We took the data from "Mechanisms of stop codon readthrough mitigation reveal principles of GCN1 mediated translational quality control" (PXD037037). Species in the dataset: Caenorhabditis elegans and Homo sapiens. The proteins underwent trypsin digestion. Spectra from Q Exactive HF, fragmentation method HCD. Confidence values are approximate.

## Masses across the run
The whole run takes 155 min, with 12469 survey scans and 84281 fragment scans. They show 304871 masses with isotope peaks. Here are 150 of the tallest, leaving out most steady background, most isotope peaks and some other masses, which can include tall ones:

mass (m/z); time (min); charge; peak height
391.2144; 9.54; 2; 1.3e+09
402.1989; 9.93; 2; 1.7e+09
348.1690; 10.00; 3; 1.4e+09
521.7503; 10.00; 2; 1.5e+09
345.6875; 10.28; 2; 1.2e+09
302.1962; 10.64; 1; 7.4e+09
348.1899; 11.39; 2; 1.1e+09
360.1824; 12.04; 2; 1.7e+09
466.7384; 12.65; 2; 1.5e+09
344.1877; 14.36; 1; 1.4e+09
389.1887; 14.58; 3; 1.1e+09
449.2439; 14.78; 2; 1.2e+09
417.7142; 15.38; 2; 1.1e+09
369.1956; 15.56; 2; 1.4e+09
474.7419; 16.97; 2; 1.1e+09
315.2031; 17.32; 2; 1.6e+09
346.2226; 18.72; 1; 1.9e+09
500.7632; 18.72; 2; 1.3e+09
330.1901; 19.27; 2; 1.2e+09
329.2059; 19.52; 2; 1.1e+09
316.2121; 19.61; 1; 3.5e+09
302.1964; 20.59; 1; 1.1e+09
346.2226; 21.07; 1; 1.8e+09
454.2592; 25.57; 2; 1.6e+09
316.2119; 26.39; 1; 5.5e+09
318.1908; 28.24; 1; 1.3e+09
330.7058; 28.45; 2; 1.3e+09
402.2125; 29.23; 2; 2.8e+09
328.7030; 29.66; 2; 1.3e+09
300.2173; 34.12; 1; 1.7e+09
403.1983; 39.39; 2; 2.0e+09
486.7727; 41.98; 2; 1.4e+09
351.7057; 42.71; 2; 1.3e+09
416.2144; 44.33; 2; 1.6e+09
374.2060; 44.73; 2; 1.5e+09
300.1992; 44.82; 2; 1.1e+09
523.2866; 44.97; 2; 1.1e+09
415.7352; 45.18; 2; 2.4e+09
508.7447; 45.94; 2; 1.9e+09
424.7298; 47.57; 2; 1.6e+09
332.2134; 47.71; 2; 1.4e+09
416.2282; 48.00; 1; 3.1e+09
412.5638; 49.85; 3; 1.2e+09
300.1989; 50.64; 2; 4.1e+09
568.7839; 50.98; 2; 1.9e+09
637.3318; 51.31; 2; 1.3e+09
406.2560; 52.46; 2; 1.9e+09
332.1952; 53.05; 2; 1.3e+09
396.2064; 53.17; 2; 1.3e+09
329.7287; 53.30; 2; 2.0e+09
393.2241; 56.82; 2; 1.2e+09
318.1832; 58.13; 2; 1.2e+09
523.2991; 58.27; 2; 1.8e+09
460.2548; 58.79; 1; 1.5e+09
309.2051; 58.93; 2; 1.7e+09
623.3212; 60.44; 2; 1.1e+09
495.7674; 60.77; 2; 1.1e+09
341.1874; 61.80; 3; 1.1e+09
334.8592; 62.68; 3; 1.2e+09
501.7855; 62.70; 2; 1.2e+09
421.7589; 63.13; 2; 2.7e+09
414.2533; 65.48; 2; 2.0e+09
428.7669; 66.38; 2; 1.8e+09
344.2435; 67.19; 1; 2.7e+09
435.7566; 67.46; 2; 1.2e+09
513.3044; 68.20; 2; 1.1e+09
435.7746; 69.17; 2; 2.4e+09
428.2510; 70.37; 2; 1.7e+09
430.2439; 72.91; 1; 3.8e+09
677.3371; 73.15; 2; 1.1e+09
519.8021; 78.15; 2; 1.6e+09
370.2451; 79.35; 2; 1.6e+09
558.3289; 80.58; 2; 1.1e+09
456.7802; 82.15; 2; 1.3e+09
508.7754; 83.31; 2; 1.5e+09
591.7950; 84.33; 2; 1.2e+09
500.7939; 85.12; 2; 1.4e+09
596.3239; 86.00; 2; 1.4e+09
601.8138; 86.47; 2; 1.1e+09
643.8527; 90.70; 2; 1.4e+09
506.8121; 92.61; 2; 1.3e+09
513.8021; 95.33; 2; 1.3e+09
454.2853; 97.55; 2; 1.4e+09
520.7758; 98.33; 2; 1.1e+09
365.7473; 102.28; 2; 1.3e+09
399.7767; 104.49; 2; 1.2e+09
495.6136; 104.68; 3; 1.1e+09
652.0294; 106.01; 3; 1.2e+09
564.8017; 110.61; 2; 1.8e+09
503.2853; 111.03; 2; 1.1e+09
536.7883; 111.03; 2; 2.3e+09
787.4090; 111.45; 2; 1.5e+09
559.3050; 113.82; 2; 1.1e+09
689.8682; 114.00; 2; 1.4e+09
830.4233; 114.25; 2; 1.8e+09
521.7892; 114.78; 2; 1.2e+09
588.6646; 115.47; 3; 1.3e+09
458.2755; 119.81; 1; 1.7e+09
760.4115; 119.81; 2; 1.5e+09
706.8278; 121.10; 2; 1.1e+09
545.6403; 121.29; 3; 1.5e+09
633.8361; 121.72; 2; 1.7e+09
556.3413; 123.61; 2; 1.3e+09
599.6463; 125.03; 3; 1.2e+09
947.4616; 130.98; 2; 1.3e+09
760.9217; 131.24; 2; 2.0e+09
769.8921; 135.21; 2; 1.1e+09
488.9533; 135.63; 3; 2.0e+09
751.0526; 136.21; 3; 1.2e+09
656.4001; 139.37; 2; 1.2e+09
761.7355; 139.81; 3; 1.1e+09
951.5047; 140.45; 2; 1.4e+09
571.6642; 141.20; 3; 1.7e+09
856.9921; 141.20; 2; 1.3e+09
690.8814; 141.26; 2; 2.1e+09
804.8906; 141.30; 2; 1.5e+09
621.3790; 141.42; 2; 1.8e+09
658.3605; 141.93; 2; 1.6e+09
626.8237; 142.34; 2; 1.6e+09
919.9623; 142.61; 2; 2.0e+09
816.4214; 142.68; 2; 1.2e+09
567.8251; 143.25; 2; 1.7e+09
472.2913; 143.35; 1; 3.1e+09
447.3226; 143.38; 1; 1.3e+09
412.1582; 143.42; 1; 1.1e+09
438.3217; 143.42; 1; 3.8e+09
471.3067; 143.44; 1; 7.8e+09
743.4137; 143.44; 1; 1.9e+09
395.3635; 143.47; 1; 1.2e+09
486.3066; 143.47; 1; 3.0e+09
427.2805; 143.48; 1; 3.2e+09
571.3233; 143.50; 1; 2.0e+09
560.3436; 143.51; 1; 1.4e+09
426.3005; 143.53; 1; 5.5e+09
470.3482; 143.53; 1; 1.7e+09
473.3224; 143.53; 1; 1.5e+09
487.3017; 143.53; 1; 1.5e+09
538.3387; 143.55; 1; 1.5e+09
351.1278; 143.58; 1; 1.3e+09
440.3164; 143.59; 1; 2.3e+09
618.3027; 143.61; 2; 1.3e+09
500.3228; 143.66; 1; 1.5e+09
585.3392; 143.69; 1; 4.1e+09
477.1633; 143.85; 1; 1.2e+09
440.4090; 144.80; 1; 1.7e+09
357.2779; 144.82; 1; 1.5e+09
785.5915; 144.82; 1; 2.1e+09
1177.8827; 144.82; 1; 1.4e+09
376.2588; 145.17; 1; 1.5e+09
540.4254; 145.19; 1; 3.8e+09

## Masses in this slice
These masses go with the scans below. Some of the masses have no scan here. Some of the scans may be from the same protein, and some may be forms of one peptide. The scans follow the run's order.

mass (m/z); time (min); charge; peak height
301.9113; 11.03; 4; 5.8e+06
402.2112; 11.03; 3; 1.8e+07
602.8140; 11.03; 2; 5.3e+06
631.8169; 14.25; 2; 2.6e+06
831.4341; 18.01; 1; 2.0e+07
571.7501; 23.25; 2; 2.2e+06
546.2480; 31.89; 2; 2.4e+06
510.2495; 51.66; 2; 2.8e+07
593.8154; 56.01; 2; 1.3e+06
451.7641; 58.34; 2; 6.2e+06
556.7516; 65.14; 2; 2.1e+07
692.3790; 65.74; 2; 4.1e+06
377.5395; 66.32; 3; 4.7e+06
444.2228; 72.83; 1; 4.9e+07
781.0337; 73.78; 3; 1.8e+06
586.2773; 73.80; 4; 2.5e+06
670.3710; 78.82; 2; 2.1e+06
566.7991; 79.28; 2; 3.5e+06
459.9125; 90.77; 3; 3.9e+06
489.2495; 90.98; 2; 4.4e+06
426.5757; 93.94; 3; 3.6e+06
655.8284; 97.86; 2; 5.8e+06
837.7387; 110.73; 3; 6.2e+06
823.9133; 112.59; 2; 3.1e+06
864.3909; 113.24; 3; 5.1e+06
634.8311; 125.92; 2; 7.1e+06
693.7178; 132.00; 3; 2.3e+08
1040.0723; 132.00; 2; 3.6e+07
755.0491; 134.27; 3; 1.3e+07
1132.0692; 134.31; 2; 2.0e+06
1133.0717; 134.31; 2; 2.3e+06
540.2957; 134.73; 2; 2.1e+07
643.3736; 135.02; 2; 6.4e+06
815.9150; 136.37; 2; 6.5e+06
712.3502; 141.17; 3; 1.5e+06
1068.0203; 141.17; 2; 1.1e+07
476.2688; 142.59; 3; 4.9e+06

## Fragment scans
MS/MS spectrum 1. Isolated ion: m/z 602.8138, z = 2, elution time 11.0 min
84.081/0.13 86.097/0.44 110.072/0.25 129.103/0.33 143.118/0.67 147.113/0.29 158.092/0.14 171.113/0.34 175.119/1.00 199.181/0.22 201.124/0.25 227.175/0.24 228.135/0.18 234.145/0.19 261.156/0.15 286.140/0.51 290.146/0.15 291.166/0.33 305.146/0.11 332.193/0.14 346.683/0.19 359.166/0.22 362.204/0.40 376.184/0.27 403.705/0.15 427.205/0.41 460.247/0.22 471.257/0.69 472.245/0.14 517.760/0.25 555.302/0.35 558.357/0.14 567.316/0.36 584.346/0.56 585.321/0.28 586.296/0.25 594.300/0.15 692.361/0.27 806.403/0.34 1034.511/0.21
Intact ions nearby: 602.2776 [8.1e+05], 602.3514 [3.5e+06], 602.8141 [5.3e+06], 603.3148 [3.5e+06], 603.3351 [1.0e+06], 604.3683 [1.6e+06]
Peak assignments: imm. K-NH3 = 84.08 | imm. L/I = 86.10 | imm. H = 110.07 | a2 = 143.12 | y1-NH3 = 158.09 | b2 = 171.11 | y1 = 175.12 | internal-IN = 228.14 | b3 = 286.14 | y2 = 290.15 | y5^2+ = 346.68 | y6^2+ = 403.71 | y3 = 427.21 | y7^2+ = 460.25 | y8^2+ = 517.76 | y4 = 555.30 | p-NH3^2+ = 594.30 | y5 = 692.36 | y6 = 806.40 | y8 = 1034.51
Leading candidate: GIDINHKHDR
Est. probability: 99%
From: Large ribosomal subunit protein eL18 (rpl-18, O45946)

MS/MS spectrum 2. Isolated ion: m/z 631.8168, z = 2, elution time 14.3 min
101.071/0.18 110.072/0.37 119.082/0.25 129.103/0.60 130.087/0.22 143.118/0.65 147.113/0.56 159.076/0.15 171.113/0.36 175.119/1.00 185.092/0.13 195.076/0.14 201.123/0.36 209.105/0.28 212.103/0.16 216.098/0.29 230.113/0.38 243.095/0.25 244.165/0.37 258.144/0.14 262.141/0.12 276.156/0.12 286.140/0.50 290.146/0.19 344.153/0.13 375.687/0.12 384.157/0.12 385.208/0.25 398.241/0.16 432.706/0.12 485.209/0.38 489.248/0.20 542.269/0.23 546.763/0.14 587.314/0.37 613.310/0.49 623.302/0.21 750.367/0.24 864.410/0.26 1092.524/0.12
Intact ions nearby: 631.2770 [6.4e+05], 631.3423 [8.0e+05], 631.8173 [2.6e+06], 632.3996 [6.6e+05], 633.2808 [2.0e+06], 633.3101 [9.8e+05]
Peak assignments: imm. H = 110.07 | a2 = 143.12 | b2 = 171.11 | y1 = 175.12 | a3 = 258.14 | b3 = 286.14 | y2 = 290.15 | y5^2+ = 375.69 | y6^2+ = 432.71 | y7^2+ = 489.25 | y8^2+ = 546.76 | y4 = 613.31 | p-NH3^2+ = 623.30 | y5 = 750.37 | y6 = 864.41 | y8 = 1092.52
Leading candidate: GIDINHK[+58.0055]HDR
Est. probability: 35%
From: Large ribosomal subunit protein eL18 (rpl-18, O45946), if the peptide is right

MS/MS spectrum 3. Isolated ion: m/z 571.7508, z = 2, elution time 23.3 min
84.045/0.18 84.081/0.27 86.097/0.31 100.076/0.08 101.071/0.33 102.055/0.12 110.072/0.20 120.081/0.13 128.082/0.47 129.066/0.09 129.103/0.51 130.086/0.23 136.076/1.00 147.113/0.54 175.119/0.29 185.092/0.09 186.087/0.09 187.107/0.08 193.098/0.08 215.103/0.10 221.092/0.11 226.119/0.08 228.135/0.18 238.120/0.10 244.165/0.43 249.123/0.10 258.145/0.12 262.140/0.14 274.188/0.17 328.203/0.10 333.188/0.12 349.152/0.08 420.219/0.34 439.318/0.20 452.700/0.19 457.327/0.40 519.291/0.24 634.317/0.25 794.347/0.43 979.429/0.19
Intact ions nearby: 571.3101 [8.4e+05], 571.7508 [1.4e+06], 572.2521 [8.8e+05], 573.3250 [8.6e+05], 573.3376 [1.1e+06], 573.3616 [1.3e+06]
Peak assignments: imm. Q-NH3 = 84.05 | imm. Q = 101.07 | imm. Y = 136.08 | y1 = 175.12 | a2 = 193.10 | b2 = 221.09 | y3 = 333.19 | b3 = 349.15 | y4 = 420.22 | y8-H2O^2+ = 452.70 | y5 = 519.29 | y6 = 634.32 | y7 = 794.35 | y9 = 979.43
Leading candidate: YGQC[+57.0215]DVSGTR
Est. probability: 99%
From: J domain-containing protein (dnj-9, P91243)

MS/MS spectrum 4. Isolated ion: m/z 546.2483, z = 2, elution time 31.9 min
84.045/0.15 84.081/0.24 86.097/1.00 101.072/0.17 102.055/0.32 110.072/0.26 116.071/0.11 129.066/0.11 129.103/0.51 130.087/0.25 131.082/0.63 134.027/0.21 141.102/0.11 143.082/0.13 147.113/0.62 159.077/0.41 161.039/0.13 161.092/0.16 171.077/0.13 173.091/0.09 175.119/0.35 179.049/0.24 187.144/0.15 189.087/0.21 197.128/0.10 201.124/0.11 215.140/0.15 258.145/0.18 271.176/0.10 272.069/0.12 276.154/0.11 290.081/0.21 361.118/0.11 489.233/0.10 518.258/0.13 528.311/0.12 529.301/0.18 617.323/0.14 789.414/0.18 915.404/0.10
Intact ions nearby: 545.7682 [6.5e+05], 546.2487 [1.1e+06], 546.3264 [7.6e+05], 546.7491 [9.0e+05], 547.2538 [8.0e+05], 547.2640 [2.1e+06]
Peak assignments: imm. E-H2O = 84.05 | imm. K-NH3 = 84.08 | imm. E = 102.06 | y1-H2O = 129.10 | y1-NH3 = 130.09 | a2 = 131.08 | y1 = 147.11 | b2 = 159.08 | y2-H2O = 258.15 | y2 = 276.15 | y9-H2O = 915.40
Leading candidate: SAEVDDGAAEK
Est. probability: 90%
From: HEAT repeat-containing protein 5A (HEATR5A, Q86XA9, Homo sapiens)

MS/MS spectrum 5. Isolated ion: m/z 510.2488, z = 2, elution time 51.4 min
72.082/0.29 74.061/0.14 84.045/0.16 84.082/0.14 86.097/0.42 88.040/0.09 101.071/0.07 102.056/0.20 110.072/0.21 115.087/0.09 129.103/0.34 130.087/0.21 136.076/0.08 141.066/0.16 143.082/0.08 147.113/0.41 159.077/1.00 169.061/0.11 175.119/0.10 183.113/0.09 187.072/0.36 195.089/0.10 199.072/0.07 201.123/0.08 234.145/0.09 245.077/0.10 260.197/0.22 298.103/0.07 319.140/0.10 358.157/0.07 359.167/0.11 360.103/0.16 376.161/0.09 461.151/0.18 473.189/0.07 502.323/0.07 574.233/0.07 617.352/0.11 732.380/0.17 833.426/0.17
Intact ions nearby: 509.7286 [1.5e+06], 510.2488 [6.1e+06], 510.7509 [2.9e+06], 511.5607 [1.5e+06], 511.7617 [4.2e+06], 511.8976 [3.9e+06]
Peak assignments: imm. T = 74.06 | imm. E-H2O = 84.05 | imm. K-NH3 = 84.08 | imm. L/I = 86.10 | a1 = 88.04 | imm. E = 102.06 | y1-H2O = 129.10 | y1-NH3 = 130.09 | y1 = 147.11 | a2 = 159.08 | b2-H2O = 169.06 | b2 = 187.07 | internal-DE = 245.08 | y2 = 260.20 | internal-DDE = 360.10 | internal-TDDE = 461.15 | internal-DDEI = 473.19 | y4 = 502.32 | y5 = 617.35 | y6 = 732.38 | y7 = 833.43
Leading candidate: DATDDEIIK
Est. probability: 99%
From: J domain-containing protein (dnj-9, P91243)

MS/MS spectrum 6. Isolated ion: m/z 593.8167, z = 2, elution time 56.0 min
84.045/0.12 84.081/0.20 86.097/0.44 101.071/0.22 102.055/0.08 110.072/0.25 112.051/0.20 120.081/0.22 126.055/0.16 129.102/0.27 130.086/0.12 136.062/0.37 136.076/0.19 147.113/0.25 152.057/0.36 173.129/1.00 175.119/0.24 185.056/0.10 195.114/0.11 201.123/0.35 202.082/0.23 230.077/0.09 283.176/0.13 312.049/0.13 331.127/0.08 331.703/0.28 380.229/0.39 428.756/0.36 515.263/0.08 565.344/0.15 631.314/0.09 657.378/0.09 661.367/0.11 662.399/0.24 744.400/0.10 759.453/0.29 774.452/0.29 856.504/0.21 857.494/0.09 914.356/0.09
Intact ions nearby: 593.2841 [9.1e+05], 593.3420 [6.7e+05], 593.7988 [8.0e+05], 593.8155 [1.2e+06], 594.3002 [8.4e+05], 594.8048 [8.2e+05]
Peak assignments: imm. E-H2O = 84.05 | imm. E = 102.06 | y1 = 175.12 | b2-NH3 = 185.06 | b2 = 202.08 | y5^2+ = 283.18 | b3 = 331.13 | y6^2+ = 331.70 | y7^2+ = 380.23 | y8^2+ = 428.76 | y5 = 565.34 | y6 = 662.40 | y7 = 759.45 | y8 = 856.50
Leading candidate: SNEPPPPPVPR
Est. probability: 99%
From: RING-type E3 ubiquitin transferase (znf-598, A0A5K1ICF1)

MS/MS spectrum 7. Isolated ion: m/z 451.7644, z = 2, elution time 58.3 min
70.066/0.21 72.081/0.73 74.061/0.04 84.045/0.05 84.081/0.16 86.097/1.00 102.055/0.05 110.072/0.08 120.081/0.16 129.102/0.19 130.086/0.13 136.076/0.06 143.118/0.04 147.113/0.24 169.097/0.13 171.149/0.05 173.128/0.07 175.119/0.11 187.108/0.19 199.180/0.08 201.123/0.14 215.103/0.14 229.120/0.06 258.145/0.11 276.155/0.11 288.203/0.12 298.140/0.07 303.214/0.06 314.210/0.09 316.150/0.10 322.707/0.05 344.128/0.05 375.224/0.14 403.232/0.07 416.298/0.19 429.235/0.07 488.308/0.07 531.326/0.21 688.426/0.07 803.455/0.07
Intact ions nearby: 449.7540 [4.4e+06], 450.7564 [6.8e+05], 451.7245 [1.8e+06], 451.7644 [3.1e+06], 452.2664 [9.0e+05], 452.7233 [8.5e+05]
Peak assignments: imm. V = 72.08 | imm. E-H2O = 84.05 | imm. K-NH3 = 84.08 | imm. L/I = 86.10 | imm. E = 102.06 | y1-H2O = 129.10 | y1-NH3 = 130.09 | y1 = 147.11 | internal-SL-CO = 173.13 | a2 = 187.11 | internal-SL = 201.12 | b2 = 215.10 | internal-VE = 229.12 | y2-H2O = 258.15 | y2 = 276.16 | internal-DSL-H2O = 298.14 | internal-SLI = 314.21 | internal-DSL = 316.15 | y3 = 375.22 | internal-DSLI = 429.24 | y4 = 488.31 | y6 = 688.43 | y7 = 803.46
Leading candidate: VDSLIVEK
Est. probability: 99%
From: RING-type E3 ubiquitin transferase (znf-598, A0A5K1ICF1)

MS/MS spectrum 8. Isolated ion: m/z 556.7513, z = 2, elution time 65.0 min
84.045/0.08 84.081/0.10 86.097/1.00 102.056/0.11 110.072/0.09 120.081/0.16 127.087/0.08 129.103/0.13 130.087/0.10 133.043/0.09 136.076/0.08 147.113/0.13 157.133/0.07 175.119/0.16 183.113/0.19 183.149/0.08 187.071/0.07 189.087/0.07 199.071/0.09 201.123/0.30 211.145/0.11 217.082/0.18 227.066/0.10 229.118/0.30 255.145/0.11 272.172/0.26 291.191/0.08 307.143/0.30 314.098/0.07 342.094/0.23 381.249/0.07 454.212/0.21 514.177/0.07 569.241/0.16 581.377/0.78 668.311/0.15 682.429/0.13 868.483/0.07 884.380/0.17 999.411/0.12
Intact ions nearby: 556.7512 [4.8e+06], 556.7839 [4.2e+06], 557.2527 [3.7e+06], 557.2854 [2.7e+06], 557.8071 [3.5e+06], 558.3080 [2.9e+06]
Peak assignments: imm. E-H2O = 84.05 | imm. K-NH3 = 84.08 | imm. L/I = 86.10 | imm. E = 102.06 | imm. F = 120.08 | y1-H2O = 129.10 | y1-NH3 = 130.09 | imm. C(cam) = 133.04 | y1 = 147.11 | internal-SE-CO = 189.09 | internal-SE-H2O = 199.07 | a2 = 201.12 | internal-SE = 217.08 | b2 = 229.12 | y2 = 307.14 | y3 = 454.21 | y4 = 569.24 | y5 = 668.31 | y7 = 884.38 | y8 = 999.41
Leading candidate: LDSEVDFC[+57.0215]K
Est. probability: 99%
From: Nematode cuticle collagen N-terminal domain-containing protein (col-81, Q20135)

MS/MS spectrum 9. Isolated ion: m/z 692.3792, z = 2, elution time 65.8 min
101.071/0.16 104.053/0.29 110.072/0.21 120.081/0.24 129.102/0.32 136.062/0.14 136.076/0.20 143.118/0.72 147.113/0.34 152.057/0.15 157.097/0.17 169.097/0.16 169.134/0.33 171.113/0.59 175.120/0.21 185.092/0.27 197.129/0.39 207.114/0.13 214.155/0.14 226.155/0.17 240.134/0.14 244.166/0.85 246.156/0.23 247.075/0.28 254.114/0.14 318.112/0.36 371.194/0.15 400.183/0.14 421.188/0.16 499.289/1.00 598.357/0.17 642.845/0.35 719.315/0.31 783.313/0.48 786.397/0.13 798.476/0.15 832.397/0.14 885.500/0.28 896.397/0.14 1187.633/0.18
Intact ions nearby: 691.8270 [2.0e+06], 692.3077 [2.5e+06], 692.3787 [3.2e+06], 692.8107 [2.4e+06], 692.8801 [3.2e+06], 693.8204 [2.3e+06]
Peak assignments: imm. Q = 101.07 | y1-H2O = 129.10 | y1 = 147.11 | a2 = 169.13 | b2 = 197.13 | y2-H2O = 226.16 | y2 = 244.17 | b4 = 371.19 | internal-PSSQ = 400.18 | y5 = 499.29 | y6 = 598.36 | y13^2+ = 642.85 | b8 = 786.40 | y8 = 798.48 | y9 = 885.50 | y12 = 1187.63
Leading candidate: VPSSQSSIVPSAPK
Est. probability: 99%
From: RING-type E3 ubiquitin transferase (znf-598, A0A5K1ICF1)

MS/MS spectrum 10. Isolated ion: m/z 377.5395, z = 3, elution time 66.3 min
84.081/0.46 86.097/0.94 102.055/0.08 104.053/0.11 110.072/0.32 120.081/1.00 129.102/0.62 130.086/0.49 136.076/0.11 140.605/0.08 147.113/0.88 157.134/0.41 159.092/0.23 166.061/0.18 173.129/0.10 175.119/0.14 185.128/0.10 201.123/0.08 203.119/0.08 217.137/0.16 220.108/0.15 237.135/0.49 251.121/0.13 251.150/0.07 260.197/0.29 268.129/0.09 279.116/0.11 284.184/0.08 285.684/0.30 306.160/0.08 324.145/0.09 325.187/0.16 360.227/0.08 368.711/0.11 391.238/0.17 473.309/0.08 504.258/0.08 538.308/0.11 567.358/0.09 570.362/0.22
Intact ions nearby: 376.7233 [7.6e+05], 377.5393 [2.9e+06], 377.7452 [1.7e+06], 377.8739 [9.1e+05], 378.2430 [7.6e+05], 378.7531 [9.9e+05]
Peak assignments: imm. K-NH3 = 84.08 | imm. L/I = 86.10 | imm. M = 104.05 | imm. H = 110.07 | imm. F = 120.08 | y1-H2O = 129.10 | y1-NH3 = 130.09 | y1 = 147.11 | b2 = 237.14 | internal-FM-CO = 251.12 | y2 = 260.20 | internal-FM = 279.12 | y3 = 391.24 | b5-H2O = 504.26 | y4 = 538.31
Leading candidate: VHPTSAFMIK
Est. probability: 99%
From: J domain-containing protein (dnj-9, P91243)

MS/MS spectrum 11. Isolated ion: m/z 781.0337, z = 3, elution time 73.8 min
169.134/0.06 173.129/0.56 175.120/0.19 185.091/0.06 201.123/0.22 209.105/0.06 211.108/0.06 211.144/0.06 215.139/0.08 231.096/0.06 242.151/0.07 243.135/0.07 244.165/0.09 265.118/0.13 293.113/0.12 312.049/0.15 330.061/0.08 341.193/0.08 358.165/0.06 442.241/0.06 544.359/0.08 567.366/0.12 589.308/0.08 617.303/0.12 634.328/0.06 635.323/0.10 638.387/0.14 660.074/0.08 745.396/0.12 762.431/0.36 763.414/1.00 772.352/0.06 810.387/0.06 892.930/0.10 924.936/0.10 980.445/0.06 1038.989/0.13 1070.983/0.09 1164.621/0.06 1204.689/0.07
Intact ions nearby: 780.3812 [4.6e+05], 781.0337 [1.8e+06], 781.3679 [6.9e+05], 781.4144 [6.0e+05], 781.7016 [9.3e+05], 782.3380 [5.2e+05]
Peak assignments: a2 = 173.13 | b2 = 201.12 | y4 = 544.36 | y16-CH4SO^2+ = 892.93 | y16^2+ = 924.94 | y17-H2O^2+ = 980.45 | y18-CH4SO^2+ = 1038.99 | y18^2+ = 1070.98
Leading candidate: TVYETETSAMAHM[+15.9949]DVDQIRK
Est. probability: 35%
Also possible: TVYETETSAM[+15.9949]AHMDVDQIRK [25%]
Localization is not certain.
From: Trans-sialidase (unc-44, Q17489), if the peptide is right

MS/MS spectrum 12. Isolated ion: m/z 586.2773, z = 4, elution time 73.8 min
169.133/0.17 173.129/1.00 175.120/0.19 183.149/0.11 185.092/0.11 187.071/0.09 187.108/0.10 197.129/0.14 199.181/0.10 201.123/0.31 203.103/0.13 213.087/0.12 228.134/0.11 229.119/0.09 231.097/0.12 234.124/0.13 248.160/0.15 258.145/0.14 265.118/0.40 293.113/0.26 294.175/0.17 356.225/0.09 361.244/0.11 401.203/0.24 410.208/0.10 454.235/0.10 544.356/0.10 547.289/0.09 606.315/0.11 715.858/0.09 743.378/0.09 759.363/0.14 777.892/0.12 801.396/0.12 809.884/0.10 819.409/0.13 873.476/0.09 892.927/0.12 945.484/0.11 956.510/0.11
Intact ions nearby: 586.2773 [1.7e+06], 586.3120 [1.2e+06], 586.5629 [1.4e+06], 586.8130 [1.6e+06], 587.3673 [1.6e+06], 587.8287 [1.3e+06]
Peak assignments: a2 = 173.13 | b2 = 201.12 | y10^3+ = 410.21 | y4 = 544.36 | y13^2+ = 759.36 | y14-CH4SO^2+ = 777.89 | y14^2+ = 809.88 | y7 = 873.48 | y8-CH4SO = 956.51
Leading candidate: TVYETETSAMAHM[+15.9949]DVDQIRK at M+1
Est. probability: 45%
Also possible: TVYETETSAM[+15.9949]AHMDVDQIRK at M+1 [40%]
Localization is not certain.
From: Trans-sialidase (unc-44, Q17489)

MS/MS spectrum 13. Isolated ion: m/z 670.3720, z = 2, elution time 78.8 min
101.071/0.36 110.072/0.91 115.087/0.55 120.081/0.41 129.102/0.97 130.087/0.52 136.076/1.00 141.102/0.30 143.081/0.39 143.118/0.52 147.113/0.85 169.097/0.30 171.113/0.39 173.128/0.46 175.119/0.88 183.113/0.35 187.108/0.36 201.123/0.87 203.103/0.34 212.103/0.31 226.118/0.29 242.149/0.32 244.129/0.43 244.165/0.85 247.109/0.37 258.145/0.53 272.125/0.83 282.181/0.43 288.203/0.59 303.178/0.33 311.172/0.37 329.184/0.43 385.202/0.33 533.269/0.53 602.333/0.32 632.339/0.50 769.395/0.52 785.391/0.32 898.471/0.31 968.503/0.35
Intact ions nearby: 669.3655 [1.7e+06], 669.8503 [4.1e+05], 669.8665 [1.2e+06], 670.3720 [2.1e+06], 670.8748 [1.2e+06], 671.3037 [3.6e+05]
Peak assignments: imm. H = 110.07 | a2 = 173.13 | y1 = 175.12 | b2-H2O = 183.11 | b2 = 201.12 | internal-VAA = 242.15 | internal-SVA = 258.15 | b3-H2O = 282.18 | y3 = 303.18 | internal-SVAA = 329.18 | y5 = 533.27 | y6 = 632.34 | y7 = 785.39 | y8 = 898.47
Leading candidate: ISVAALH[+15.9949]VTEGAR
Est. probability: 45%
From: Large ribosomal subunit protein eL18 (rpl-18, O45946), if the peptide is right

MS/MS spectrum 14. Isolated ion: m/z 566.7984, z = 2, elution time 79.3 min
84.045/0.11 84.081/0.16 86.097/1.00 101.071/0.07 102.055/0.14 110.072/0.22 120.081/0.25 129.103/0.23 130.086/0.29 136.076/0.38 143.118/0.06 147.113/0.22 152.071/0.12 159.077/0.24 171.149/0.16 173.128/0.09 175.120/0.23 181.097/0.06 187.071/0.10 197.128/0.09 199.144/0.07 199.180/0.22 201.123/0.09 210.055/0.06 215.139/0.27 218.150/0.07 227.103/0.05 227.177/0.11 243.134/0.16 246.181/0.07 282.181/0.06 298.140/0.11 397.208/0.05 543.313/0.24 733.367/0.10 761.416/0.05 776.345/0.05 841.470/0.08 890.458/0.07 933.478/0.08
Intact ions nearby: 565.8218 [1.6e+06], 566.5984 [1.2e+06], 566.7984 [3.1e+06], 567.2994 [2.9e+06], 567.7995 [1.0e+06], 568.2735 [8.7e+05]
Peak assignments: imm. E-H2O = 84.05 | imm. K-NH3 = 84.08 | imm. L/I = 86.10 | imm. E = 102.06 | imm. F = 120.08 | y1-H2O = 129.10 | y1-NH3 = 130.09 | y1 = 147.11 | a2 = 215.14 | internal-PE = 227.10 | b2 = 243.13 | y2 = 246.18 | internal-PEA = 298.14 | internal-PEAV = 397.21 | y5 = 543.31 | y7 = 761.42 | y8 = 890.46
Leading candidate: IEEAFPEAVK
Est. probability: 99%
From: Fatty Acid/Retinol binding protein (far-8, Q21152)

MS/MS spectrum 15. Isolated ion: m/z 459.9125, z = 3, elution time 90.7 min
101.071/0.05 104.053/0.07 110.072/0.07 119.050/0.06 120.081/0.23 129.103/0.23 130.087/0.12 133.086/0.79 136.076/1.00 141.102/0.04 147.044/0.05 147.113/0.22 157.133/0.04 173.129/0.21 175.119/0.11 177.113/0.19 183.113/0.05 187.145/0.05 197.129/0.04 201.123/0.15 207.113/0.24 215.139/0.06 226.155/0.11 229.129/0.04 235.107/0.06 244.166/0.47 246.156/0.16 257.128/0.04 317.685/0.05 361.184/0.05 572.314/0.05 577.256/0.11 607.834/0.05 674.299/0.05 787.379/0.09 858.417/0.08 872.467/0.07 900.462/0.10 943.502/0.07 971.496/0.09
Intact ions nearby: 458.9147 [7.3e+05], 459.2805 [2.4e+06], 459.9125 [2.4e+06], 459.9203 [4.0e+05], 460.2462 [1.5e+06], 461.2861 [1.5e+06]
Peak assignments: a2 = 173.13 | y1 = 175.12 | b2-H2O = 183.11 | b2 = 201.12 | y2-NH3 = 229.13 | y2 = 246.16 | y3 = 361.18 | y5 = 577.26
Leading candidate: TVVTLSTVTDDAR
Est. probability: 90%
From: Large ribosomal subunit protein eL18 (rpl-18, O45946)

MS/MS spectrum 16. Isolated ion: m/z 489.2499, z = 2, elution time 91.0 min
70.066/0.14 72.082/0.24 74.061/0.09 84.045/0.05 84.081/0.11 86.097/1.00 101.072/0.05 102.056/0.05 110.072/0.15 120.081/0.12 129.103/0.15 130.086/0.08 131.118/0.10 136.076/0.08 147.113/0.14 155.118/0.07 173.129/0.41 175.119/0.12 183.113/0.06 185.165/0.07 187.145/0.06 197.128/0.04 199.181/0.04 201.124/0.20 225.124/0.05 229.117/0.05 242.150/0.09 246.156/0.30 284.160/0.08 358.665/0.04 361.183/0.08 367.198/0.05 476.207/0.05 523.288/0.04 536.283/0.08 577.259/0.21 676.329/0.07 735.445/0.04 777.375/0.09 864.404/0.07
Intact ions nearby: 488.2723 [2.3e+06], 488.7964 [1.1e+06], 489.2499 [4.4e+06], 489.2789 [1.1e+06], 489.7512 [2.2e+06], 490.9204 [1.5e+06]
Relative to scan 15, this peptide measures about 400.23 Da lighter. The peaks in common include scan 15's y1, y2, y3 and y5.
Peak assignments: imm. V = 72.08 | imm. T = 74.06 | imm. L/I = 86.10 | a2 = 173.13 | y1 = 175.12 | b2-H2O = 183.11 | b2 = 201.12 | y2 = 246.16 | b3-H2O = 284.16 | y3 = 361.18 | y4 = 476.21 | y5 = 577.26 | y6 = 676.33 | y7 = 777.38 | y8 = 864.40
Leading candidate: LSTVTDDAR
Est. probability: 99%
From: Large ribosomal subunit protein eL18 (rpl-18, O45946)

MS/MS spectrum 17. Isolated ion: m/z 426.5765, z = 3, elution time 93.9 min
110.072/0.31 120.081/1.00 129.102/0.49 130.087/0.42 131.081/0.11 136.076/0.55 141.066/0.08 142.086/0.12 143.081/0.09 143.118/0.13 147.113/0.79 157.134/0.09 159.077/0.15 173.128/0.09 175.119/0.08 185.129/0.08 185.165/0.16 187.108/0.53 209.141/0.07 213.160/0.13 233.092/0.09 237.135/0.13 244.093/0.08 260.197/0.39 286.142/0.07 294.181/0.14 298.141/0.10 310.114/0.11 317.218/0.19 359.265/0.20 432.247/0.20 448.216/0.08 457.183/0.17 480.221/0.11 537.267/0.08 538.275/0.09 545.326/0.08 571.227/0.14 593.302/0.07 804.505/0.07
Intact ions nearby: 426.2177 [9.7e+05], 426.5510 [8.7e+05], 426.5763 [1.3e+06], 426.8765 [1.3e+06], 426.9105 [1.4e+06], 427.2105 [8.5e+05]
Peak assignments: imm. F = 120.08 | y1-H2O = 129.10 | y1-NH3 = 130.09 | a2 = 131.08 | b2-H2O = 141.07 | y1 = 147.11 | b2 = 159.08 | y2 = 260.20 | y3 = 359.27 | internal-K[+58.0055]FN = 448.22 | y7 = 804.51
Leading candidate: TGEK[+58.0055]FNAIVLK
Est. probability: 70%
From: Large ribosomal subunit protein eL18 (rpl-18, O45946), if the peptide is right

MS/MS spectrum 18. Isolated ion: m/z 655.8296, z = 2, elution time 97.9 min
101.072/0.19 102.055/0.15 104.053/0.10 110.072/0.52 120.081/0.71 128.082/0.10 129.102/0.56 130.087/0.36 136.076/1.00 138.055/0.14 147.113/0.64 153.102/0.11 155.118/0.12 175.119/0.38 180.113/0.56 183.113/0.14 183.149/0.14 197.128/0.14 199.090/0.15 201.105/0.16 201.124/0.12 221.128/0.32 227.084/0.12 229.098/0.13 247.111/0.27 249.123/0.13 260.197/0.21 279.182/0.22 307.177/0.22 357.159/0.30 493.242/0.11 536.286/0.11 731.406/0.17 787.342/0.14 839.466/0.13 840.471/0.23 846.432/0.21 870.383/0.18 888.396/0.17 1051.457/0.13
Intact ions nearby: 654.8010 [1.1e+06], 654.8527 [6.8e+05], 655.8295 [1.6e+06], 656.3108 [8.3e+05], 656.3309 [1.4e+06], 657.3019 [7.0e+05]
Peak assignments: imm. M = 104.05 | y1-H2O = 129.10 | y1-NH3 = 130.09 | imm. Y = 136.08 | y1 = 147.11 | a2 = 201.11 | b2 = 229.10 | y2 = 260.20 | b4 = 357.16 | b8 = 787.34 | b9-H2O = 870.38 | b9 = 888.40 | b10 = 1051.46
Leading candidate: MPAGVPM[+15.9949]STYLK
Est. probability: 65%
From: Ubiquinol-cytochrome c reductase complex assembly factor 6 (UQCC6, Q69YU5, Homo sapiens), if the peptide is right

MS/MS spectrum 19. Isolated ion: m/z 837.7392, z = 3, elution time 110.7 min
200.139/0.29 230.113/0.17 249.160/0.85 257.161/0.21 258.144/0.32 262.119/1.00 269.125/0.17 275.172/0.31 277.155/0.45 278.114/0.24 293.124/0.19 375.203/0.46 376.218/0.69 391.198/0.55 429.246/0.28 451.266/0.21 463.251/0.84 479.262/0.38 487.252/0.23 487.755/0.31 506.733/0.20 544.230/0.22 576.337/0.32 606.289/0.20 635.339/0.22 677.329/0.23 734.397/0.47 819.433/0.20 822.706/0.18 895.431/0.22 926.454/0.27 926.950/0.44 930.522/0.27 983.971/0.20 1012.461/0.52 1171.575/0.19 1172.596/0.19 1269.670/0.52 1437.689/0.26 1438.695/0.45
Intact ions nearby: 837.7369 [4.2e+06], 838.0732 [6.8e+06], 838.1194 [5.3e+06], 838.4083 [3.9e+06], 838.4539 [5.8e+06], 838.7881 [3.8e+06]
Peak assignments: a2 = 249.16 | b2 = 277.16 | b3 = 391.20 | b4-NH3 = 487.25 | y9^2+ = 506.73 | internal-PIEEH = 606.29 | internal-PIEEHA = 677.33 | y9 = 1012.46 | b11 = 1171.58
Leading candidate: IYNISVGHATDLNTPIEEHATSE
Est. probability: 60%
From: Innexin-16 (inx-16, O61787), if the peptide is right
Likely co-fragmented peptide: GGGPPLPGAAQGIVAPGGGAPVPHAPANK (3+), giving b4 = 269.13 | y4 = 429.25 | b6 = 479.26 | y7 = 734.40 | y9 = 930.52 | y14 = 1269.67

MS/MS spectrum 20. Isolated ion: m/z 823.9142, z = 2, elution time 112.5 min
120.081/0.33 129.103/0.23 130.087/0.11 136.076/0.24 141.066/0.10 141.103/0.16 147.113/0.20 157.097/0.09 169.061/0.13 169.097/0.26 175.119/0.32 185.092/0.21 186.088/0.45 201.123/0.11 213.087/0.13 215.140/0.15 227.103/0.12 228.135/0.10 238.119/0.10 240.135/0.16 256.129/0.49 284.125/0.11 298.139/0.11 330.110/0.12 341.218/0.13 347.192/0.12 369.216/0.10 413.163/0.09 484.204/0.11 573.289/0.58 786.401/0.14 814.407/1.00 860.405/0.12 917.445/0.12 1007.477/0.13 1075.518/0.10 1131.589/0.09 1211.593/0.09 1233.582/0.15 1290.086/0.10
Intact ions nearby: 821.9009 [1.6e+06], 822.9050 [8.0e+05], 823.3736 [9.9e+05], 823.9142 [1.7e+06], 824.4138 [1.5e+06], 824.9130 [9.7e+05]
Peak assignments: y1-H2O = 129.10 | y1-NH3 = 130.09 | y1 = 147.11 | a2 = 157.10 | b2 = 185.09 | a3 = 228.14 | b3-H2O = 238.12 | b3 = 256.13 | internal-PEA = 298.14 | a4 = 341.22 | y3 = 347.19 | b4 = 369.22 | y5 = 573.29 | y8 = 786.40 | y9 = 917.45
Leading candidate: SPAIM[+15.9949]TLMGGVPEAEK
Est. probability: 99%
From: Uncharacterized protein ZK512.8 (ZK512.8, P34646)

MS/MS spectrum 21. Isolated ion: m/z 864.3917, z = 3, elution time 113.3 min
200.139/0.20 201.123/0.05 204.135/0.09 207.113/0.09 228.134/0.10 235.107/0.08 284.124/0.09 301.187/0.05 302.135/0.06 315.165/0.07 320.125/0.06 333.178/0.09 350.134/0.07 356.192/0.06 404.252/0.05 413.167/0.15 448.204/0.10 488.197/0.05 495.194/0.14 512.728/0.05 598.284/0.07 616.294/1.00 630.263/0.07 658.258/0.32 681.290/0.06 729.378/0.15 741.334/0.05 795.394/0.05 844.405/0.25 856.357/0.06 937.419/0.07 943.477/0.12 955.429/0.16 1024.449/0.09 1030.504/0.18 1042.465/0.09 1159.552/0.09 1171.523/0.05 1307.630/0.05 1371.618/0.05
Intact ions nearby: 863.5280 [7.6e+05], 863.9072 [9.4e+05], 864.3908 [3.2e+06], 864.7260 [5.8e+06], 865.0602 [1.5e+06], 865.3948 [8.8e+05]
Peak assignments: internal-TV = 201.12 | y2 = 204.14 | internal-SF-CO = 207.11 | internal-SF = 235.11 | internal-PAD = 284.12 | internal-SVD = 302.14 | y3-H2O = 315.17 | internal-FDG = 320.13 | y3 = 333.18 | internal-SFD = 350.13 | y7-H2O^2+ = 356.19 | internal-PADE = 413.17 | y4 = 448.20 | b4 = 495.19 | b9-H2O^2+ = 512.73 | y6-H2O = 598.28 | y6 = 616.29 | a5 = 630.26 | b5 = 658.26 | b12^2+ = 681.29 | y7 = 729.38 | y8 = 844.41 | b7 = 856.36 | b8-H2O = 937.42 | y9 = 943.48 | b8 = 955.43 | b9-H2O = 1024.45 | y10 = 1030.50 | b9 = 1042.47 | y11 = 1159.55 | b10-H2O = 1171.52
Leading candidate: NDQHYPTVSFDGAESVDIPADEGK
Est. probability: 99%
From: Uncharacterized protein ZK512.8 (ZK512.8, P34646)

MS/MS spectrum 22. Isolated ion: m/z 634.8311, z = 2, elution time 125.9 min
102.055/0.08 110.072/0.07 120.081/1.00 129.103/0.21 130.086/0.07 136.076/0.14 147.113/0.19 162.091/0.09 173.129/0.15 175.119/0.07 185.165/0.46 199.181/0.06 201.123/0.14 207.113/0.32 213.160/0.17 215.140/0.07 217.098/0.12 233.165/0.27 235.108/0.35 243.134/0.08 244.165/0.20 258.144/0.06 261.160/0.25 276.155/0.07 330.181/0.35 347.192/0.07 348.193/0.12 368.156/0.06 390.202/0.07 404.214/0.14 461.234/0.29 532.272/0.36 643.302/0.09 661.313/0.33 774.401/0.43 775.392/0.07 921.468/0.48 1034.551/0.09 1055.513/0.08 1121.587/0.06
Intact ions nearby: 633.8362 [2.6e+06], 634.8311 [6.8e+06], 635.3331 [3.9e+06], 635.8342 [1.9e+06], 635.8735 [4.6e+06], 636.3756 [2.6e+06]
Peak assignments: imm. E = 102.06 | imm. F = 120.08 | y1-H2O = 129.10 | y1-NH3 = 130.09 | y1 = 147.11 | internal-SI-CO = 173.13 | internal-SI = 201.12 | a2 = 207.11 | internal-LE-CO = 215.14 | b2-H2O = 217.10 | internal-IF-CO = 233.17 | b2 = 235.11 | internal-LE = 243.13 | y2-H2O = 258.14 | internal-IF = 261.16 | y2 = 276.16 | b3-H2O = 330.18 | y3 = 347.19 | b3 = 348.19 | internal-FLE = 390.20 | y4 = 404.21 | y5 = 461.23 | y6 = 532.27 | y7-H2O = 643.30 | y7 = 661.31 | y8 = 774.40 | y9 = 921.47 | y10 = 1034.55 | y11 = 1121.59
Leading candidate: FSIFLEAGGAEK
Est. probability: 99%
From: Trans-sialidase (unc-44, Q17489)

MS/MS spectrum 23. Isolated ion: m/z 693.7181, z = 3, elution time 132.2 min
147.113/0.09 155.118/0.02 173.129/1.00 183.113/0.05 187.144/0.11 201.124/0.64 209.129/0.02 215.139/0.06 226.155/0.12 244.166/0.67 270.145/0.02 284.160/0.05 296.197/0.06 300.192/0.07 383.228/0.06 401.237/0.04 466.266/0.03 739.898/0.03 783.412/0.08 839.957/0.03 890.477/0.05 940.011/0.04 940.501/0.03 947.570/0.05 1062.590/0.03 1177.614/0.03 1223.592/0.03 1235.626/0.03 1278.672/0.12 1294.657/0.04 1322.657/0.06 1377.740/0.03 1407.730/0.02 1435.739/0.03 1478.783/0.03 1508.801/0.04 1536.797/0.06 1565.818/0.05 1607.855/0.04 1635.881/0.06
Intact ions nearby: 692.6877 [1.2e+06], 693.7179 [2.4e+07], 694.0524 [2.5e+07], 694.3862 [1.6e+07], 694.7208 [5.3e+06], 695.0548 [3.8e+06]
Against scan 15, the neutral mass is about 701.42 Da heavier. Recurring here: that scan's b2. Shifted by that mass: that scan's y2 to 947.57 (y8 here), y3 to 1062.59 (y9 here), y5 to 1278.67 (y11 here).
Peak assignments: y1 = 147.11 | a2 = 173.13 | b2-H2O = 183.11 | internal-TL-CO = 187.14 | b2 = 201.12 | internal-TL = 215.14 | y2-H2O = 226.16 | y2 = 244.17 | b3 = 300.19 | b4-H2O = 383.23 | b4 = 401.24 | y13^2+ = 739.90 | y14^2+ = 783.41 | y15^2+ = 839.96 | y16^2+ = 890.48 | y17^2+ = 940.01 | y8 = 947.57 | y9 = 1062.59 | y10 = 1177.61 | y11 = 1278.67 | y12 = 1377.74 | y13 = 1478.78 | y14 = 1565.82
Leading candidate: TVVTLSTVTDDARLYTVPK
Est. probability: 99%
From: Large ribosomal subunit protein eL18 (rpl-18, O45946)

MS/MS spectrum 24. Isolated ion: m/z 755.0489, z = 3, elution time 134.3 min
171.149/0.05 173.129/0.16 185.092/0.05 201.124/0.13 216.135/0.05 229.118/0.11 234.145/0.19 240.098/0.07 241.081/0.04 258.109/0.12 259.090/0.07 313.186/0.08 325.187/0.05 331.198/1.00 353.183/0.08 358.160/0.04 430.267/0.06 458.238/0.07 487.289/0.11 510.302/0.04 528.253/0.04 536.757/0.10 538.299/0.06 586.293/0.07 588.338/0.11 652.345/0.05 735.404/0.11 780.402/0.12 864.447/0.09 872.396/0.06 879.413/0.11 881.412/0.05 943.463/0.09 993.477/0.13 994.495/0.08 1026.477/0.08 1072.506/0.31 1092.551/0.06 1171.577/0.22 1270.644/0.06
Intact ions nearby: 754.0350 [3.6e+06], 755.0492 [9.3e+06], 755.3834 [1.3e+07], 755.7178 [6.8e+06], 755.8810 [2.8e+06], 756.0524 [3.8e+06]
Peak assignments: a2 = 173.13 | internal-PS = 185.09 | b2 = 201.12 | y2-H2O = 216.14 | internal-EV = 229.12 | y2 = 234.15 | internal-EE-H2O = 241.08 | internal-EE = 259.09 | y3-H2O = 313.19 | y3 = 331.20 | internal-VEE = 358.16 | y4 = 430.27 | y5 = 487.29 | a5 = 510.30 | b9^2+ = 536.76 | b5 = 538.30 | b10^2+ = 586.29 | y6 = 588.34 | b6 = 652.35 | y7 = 735.40 | b7 = 780.40 | y8 = 864.45 | b8 = 943.46 | b9 = 1072.51 | y10 = 1092.55 | b10 = 1171.58 | b11 = 1270.64
Leading candidate: SLSLHNQYEVVEEFTGVPSK
Est. probability: 99%
From: Nematode cuticle collagen N-terminal domain-containing protein (col-81, Q20135)

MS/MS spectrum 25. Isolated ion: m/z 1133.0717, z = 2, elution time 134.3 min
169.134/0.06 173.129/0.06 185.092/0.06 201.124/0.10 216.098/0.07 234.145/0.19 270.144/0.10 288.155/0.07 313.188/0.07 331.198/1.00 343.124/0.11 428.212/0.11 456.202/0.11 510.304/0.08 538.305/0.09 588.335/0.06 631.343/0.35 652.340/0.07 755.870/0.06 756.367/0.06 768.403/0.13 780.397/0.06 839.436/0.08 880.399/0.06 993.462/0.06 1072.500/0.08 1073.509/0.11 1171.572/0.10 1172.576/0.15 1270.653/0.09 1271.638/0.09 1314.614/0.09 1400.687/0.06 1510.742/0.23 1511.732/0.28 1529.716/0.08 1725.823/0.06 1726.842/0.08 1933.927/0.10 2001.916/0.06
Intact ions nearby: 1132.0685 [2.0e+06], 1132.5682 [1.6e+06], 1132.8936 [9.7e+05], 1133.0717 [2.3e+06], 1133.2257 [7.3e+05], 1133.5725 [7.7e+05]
Peak assignments: a2 = 173.13 | internal-PS = 185.09 | b2 = 201.12 | y2 = 234.15 | b3-H2O = 270.14 | b3 = 288.16 | y3-H2O = 313.19 | y3 = 331.20 | a5 = 510.30 | b5 = 538.31 | y6 = 588.34 | b6 = 652.34 | b13-H2O^2+ = 755.87 | b13-H2O^2+ 13C = 756.37 | b7 = 780.40 | b15-NH3^2+ = 880.40 | b9 = 1072.50 | b9 13C = 1073.51 | b10 = 1171.57 | b10 13C = 1172.58 | b11 = 1270.65 | y15 = 1725.82
Leading candidate: SLSLHNQYEVVEEFTGVPSK at M+2
Est. probability: 99%
From: Nematode cuticle collagen N-terminal domain-containing protein (col-81, Q20135)

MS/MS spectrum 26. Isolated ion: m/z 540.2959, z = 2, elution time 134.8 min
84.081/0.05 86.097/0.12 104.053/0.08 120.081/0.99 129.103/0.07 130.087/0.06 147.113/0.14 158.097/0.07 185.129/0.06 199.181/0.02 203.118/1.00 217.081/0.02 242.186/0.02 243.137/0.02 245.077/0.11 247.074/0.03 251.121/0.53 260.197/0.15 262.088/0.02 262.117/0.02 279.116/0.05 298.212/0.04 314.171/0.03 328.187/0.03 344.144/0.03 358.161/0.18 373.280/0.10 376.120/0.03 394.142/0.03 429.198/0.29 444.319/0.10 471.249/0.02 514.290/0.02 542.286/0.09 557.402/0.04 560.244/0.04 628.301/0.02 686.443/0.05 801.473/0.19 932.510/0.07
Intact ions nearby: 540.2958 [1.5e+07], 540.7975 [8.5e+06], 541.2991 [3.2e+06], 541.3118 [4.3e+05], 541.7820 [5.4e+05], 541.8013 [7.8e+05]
Peak assignments: imm. K-NH3 = 84.08 | imm. L/I = 86.10 | imm. M = 104.05 | imm. F = 120.08 | y1-H2O = 129.10 | y1-NH3 = 130.09 | y1 = 147.11 | internal-IA = 185.13 | internal-DE-CO = 217.08 | y2-H2O = 242.19 | internal-DE = 245.08 | internal-MD = 247.07 | a2 = 251.12 | y2 = 260.20 | b2 = 279.12 | internal-IAL = 298.21 | internal-EIA = 314.17 | internal-DEI = 358.16 | y3 = 373.28 | internal-MDE = 376.12 | b3 = 394.14 | internal-DEIA = 429.20 | y4 = 444.32 | y5 = 557.40 | y6 = 686.44 | y7 = 801.47 | y8 = 932.51
Leading candidate: FMDEIALLK
Est. probability: 99%
From: Uncharacterized protein ZK512.8 (ZK512.8, P34646)

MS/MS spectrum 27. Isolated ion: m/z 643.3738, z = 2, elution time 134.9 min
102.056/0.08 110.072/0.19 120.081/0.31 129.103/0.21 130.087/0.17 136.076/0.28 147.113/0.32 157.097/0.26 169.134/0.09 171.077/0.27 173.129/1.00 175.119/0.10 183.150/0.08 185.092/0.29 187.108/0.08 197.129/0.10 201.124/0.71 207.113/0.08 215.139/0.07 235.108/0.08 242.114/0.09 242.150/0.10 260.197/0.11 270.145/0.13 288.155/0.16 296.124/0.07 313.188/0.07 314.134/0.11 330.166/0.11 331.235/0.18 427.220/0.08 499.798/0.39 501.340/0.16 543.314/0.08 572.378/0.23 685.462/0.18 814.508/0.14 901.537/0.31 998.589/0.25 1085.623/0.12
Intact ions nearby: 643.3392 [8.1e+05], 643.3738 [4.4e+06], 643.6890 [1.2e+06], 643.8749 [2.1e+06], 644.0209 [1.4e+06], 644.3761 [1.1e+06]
Peak assignments: imm. E = 102.06 | y1-H2O = 129.10 | y1-NH3 = 130.09 | y1 = 147.11 | internal-SP-CO = 157.10 | a2 = 173.13 | internal-SP = 185.09 | b2 = 201.12 | internal-LAG = 242.15 | y2 = 260.20 | b3-H2O = 270.15 | b3 = 288.16 | internal-PSE-H2O = 296.12 | internal-AGIA = 313.19 | internal-PSE = 314.13 | internal-SEL = 330.17 | y3 = 331.24 | internal-PSEL = 427.22 | y10^2+ = 499.80 | y5 = 501.34 | y11^2+ = 543.31 | y6 = 572.38 | y7 = 685.46 | y8 = 814.51 | y9 = 901.54 | y10 = 998.59 | y11 = 1085.62
Leading candidate: SLSPSELAGIALK
Est. probability: 99%
From: Evolutionarily conserved signaling intermediate in Toll pathway, mitochondrial (CELE_Y17G9B.5, Q9N580)

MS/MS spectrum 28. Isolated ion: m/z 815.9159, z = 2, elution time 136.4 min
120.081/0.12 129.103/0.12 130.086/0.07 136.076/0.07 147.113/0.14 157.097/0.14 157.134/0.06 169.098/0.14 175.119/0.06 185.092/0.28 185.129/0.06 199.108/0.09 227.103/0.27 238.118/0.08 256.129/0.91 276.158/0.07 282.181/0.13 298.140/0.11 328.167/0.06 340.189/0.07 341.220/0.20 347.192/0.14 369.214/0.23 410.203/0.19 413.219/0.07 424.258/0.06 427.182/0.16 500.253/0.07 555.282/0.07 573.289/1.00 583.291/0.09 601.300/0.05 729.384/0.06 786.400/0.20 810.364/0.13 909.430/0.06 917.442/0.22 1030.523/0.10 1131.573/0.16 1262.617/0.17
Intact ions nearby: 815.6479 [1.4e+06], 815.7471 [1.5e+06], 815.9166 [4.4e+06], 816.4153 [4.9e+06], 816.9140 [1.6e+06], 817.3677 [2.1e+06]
Relative to scan 20, this peptide measures about 16.00 Da lighter. The peaks in common include scan 20's b2, b3, b4, y1, y3, y5, y8 and y9.
Peak assignments: y1-H2O = 129.10 | y1-NH3 = 130.09 | y1 = 147.11 | a2 = 157.10 | internal-AI-CO = 157.13 | internal-PA = 169.10 | b2 = 185.09 | internal-AI = 185.13 | internal-PE-CO = 199.11 | internal-PE = 227.10 | b3-H2O = 238.12 | b3 = 256.13 | y2 = 276.16 | internal-PAI = 282.18 | internal-PEA = 298.14 | a4 = 341.22 | y3 = 347.19 | b4 = 369.21 | internal-PAIM = 413.22 | internal-PEAE = 427.18 | b5 = 500.25 | y5-H2O = 555.28 | y5 = 573.29 | b6-H2O = 583.29 | b6 = 601.30 | y7 = 729.38 | y8 = 786.40 | y9 = 917.44 | y10 = 1030.52 | y11 = 1131.57 | y12 = 1262.62
Leading candidate: SPAIMTLMGGVPEAEK
Est. probability: 99%
From: Uncharacterized protein ZK512.8 (ZK512.8, P34646)

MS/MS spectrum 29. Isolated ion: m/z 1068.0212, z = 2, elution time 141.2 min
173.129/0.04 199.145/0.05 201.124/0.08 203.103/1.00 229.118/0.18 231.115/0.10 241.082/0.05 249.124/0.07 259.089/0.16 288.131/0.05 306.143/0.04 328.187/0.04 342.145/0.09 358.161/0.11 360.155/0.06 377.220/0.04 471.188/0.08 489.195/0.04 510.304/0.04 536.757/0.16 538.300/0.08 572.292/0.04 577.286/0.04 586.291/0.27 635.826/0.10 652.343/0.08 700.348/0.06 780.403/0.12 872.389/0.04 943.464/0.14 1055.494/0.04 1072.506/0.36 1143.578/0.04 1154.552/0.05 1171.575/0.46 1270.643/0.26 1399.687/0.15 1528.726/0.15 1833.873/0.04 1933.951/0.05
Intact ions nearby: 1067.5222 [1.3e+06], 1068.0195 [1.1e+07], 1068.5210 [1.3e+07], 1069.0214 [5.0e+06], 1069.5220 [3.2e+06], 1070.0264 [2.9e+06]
Compared with scan 24, this peptide measures about 128.10 Da lighter. The peaks in common include scan 24's b6, b7, b8, b9, b9^2+, b10, b10^2+ and b11. Shifted by that mass: scan 24's y3 to 203.10 (y2 here).
Peak assignments: a2 = 173.13 | internal-VV = 199.15 | b2 = 201.12 | y2 = 203.10 | internal-EV = 229.12 | internal-FT-H2O = 231.12 | internal-FT = 249.12 | internal-FTG = 306.14 | internal-EVV = 328.19 | internal-VEE = 358.16 | a5 = 510.30 | b9^2+ = 536.76 | b5 = 538.30 | b10-H2O^2+ = 577.29 | b10^2+ = 586.29 | b11^2+ = 635.83 | b6 = 652.34 | b12^2+ = 700.35 | b7 = 780.40 | b8 = 943.46 | b9 = 1072.51 | a10 = 1143.58 | b10-NH3 = 1154.55 | b10 = 1171.58 | b11 = 1270.64 | b12 = 1399.69 | b13 = 1528.73 | b16 = 1833.87
Leading candidate: SLSLHNQYEVVEEFTGVPS
Est. probability: 99%
From: Nematode cuticle collagen N-terminal domain-containing protein (col-81, Q20135)

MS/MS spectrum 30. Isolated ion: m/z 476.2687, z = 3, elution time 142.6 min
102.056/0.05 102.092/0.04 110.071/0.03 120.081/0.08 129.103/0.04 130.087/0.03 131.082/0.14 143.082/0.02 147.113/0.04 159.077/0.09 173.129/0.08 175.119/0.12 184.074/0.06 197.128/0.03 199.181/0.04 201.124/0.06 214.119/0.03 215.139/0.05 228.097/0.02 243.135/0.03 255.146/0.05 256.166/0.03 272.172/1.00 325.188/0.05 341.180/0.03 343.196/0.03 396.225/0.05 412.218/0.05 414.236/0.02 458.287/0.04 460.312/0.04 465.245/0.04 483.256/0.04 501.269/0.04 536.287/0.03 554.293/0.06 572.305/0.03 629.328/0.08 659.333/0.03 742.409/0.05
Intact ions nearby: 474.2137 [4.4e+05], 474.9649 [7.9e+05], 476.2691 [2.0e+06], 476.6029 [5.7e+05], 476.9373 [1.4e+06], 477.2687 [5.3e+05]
Peak assignments: imm. E = 102.06 | a2 = 131.08 | internal-AA = 143.08 | b2 = 159.08 | internal-SL-CO = 173.13 | y1 = 175.12 | internal-SL = 201.12 | internal-AAA = 214.12 | internal-LE-CO = 215.14 | b3-H2O = 228.10 | internal-LE = 243.14 | y2-NH3 = 255.15 | internal-LAA = 256.17 | y2 = 272.17 | b4-H2O = 341.18 | internal-ASLA = 343.20 | b5-H2O = 412.22 | b6-H2O = 483.26 | b6 = 501.27 | b7-H2O = 554.29 | b7 = 572.31 | y5 = 629.33 | y6 = 742.41
Leading candidate: SASLAAALLELDPR
Est. probability: 99%
From: Trans-sialidase (unc-44, Q17489)

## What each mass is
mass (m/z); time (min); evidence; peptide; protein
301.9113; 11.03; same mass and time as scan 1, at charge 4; GIDINHKHDR; rpl-18
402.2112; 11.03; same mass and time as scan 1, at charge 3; GIDINHKHDR; rpl-18
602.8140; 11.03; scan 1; GIDINHKHDR; rpl-18
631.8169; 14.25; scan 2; GIDINHK[+58.0055]HDR (only a guess); rpl-18, if the peptide is right
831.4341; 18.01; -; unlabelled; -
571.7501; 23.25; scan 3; YGQC[+57.0215]DVSGTR; dnj-9
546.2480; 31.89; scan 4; SAEVDDGAAEK; HEATR5A
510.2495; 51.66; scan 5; DATDDEIIK; dnj-9
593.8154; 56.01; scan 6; SNEPPPPPVPR; znf-598
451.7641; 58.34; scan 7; VDSLIVEK; znf-598
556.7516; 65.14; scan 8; LDSEVDFC[+57.0215]K; col-81
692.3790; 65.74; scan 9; VPSSQSSIVPSAPK; znf-598
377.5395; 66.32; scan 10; VHPTSAFMIK; dnj-9
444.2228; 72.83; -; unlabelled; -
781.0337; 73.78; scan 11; TVYETETSAMAHM[+15.9949]DVDQIRK (only a guess); unc-44, if the peptide is right
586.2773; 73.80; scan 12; TVYETETSAMAHM[+15.9949]DVDQIRK at M+1 (site uncertain); unc-44
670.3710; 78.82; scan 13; ISVAALH[+15.9949]VTEGAR (only a guess); rpl-18, if the peptide is right
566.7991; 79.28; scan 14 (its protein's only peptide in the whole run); IEEAFPEAVK; far-8 (rests on one peptide)
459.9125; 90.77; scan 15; TVVTLSTVTDDAR; rpl-18
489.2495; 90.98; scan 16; LSTVTDDAR; rpl-18
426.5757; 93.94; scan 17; TGEK[+58.0055]FNAIVLK (uncertain); rpl-18, if the peptide is right
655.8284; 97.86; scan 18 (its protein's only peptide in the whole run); MPAGVPM[+15.9949]STYLK (uncertain); UQCC6, if the peptide is right (rests on one peptide)
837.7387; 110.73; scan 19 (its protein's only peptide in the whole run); IYNISVGHATDLNTPIEEHATSE (uncertain); inx-16, if the peptide is right (rests on one peptide)
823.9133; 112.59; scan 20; SPAIM[+15.9949]TLMGGVPEAEK; ZK512.8
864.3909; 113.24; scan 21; NDQHYPTVSFDGAESVDIPADEGK; ZK512.8
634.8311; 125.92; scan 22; FSIFLEAGGAEK; unc-44
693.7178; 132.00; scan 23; TVVTLSTVTDDARLYTVPK; rpl-18
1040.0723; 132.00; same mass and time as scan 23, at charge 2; TVVTLSTVTDDARLYTVPK; rpl-18
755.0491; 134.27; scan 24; SLSLHNQYEVVEEFTGVPSK; col-81
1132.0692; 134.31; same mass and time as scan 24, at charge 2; SLSLHNQYEVVEEFTGVPSK; col-81
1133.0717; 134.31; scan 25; SLSLHNQYEVVEEFTGVPSK at M+2; col-81
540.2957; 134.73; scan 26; FMDEIALLK; ZK512.8
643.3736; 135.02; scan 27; SLSPSELAGIALK; Evolutionarily conserved signaling intermediate in Toll pathway, mitochondrial (Q9N580)
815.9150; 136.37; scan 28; SPAIMTLMGGVPEAEK; ZK512.8
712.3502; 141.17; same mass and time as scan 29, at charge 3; SLSLHNQYEVVEEFTGVPS; col-81
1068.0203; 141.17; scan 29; SLSLHNQYEVVEEFTGVPS; col-81
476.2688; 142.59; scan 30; SASLAAALLELDPR; unc-44

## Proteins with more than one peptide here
- Scans 1, 15, 16 and 23: 4 peptides of Large ribosomal subunit protein eL18 (rpl-18, O45946). These scans cover residues 2-11 and 79-97 of its 188 residues. Scans 2, 13 and 17 may belong here too.
- Scans 3, 5 and 10: 3 peptides of J domain-containing protein (dnj-9, P91243). These scans cover residues 36-44, 135-144 and 474-483 of its 564 residues.
- Scans 6, 7 and 9: 3 peptides of RING-type E3 ubiquitin transferase (znf-598, A0A5K1ICF1). These scans cover residues 370-380 and 773-794 of its 927 residues.
- Scans 8, 24, 25 and 29: 3 peptides of Nematode cuticle collagen N-terminal domain-containing protein (col-81, Q20135). These scans cover residues 51-59 and 62-81 of its 306 residues.
- Scans 12, 22 and 30: 3 peptides of Trans-sialidase (unc-44, Q17489). These scans cover residues 65-76, 102-115 and 228-247 of its 317 residues. Scan 11 may belong here too.
- Scans 20, 21, 26 and 28: 3 peptides of Uncharacterized protein ZK512.8 (ZK512.8, P34646). These scans cover residues 19-42, 60-68 and 109-124 of its 171 residues.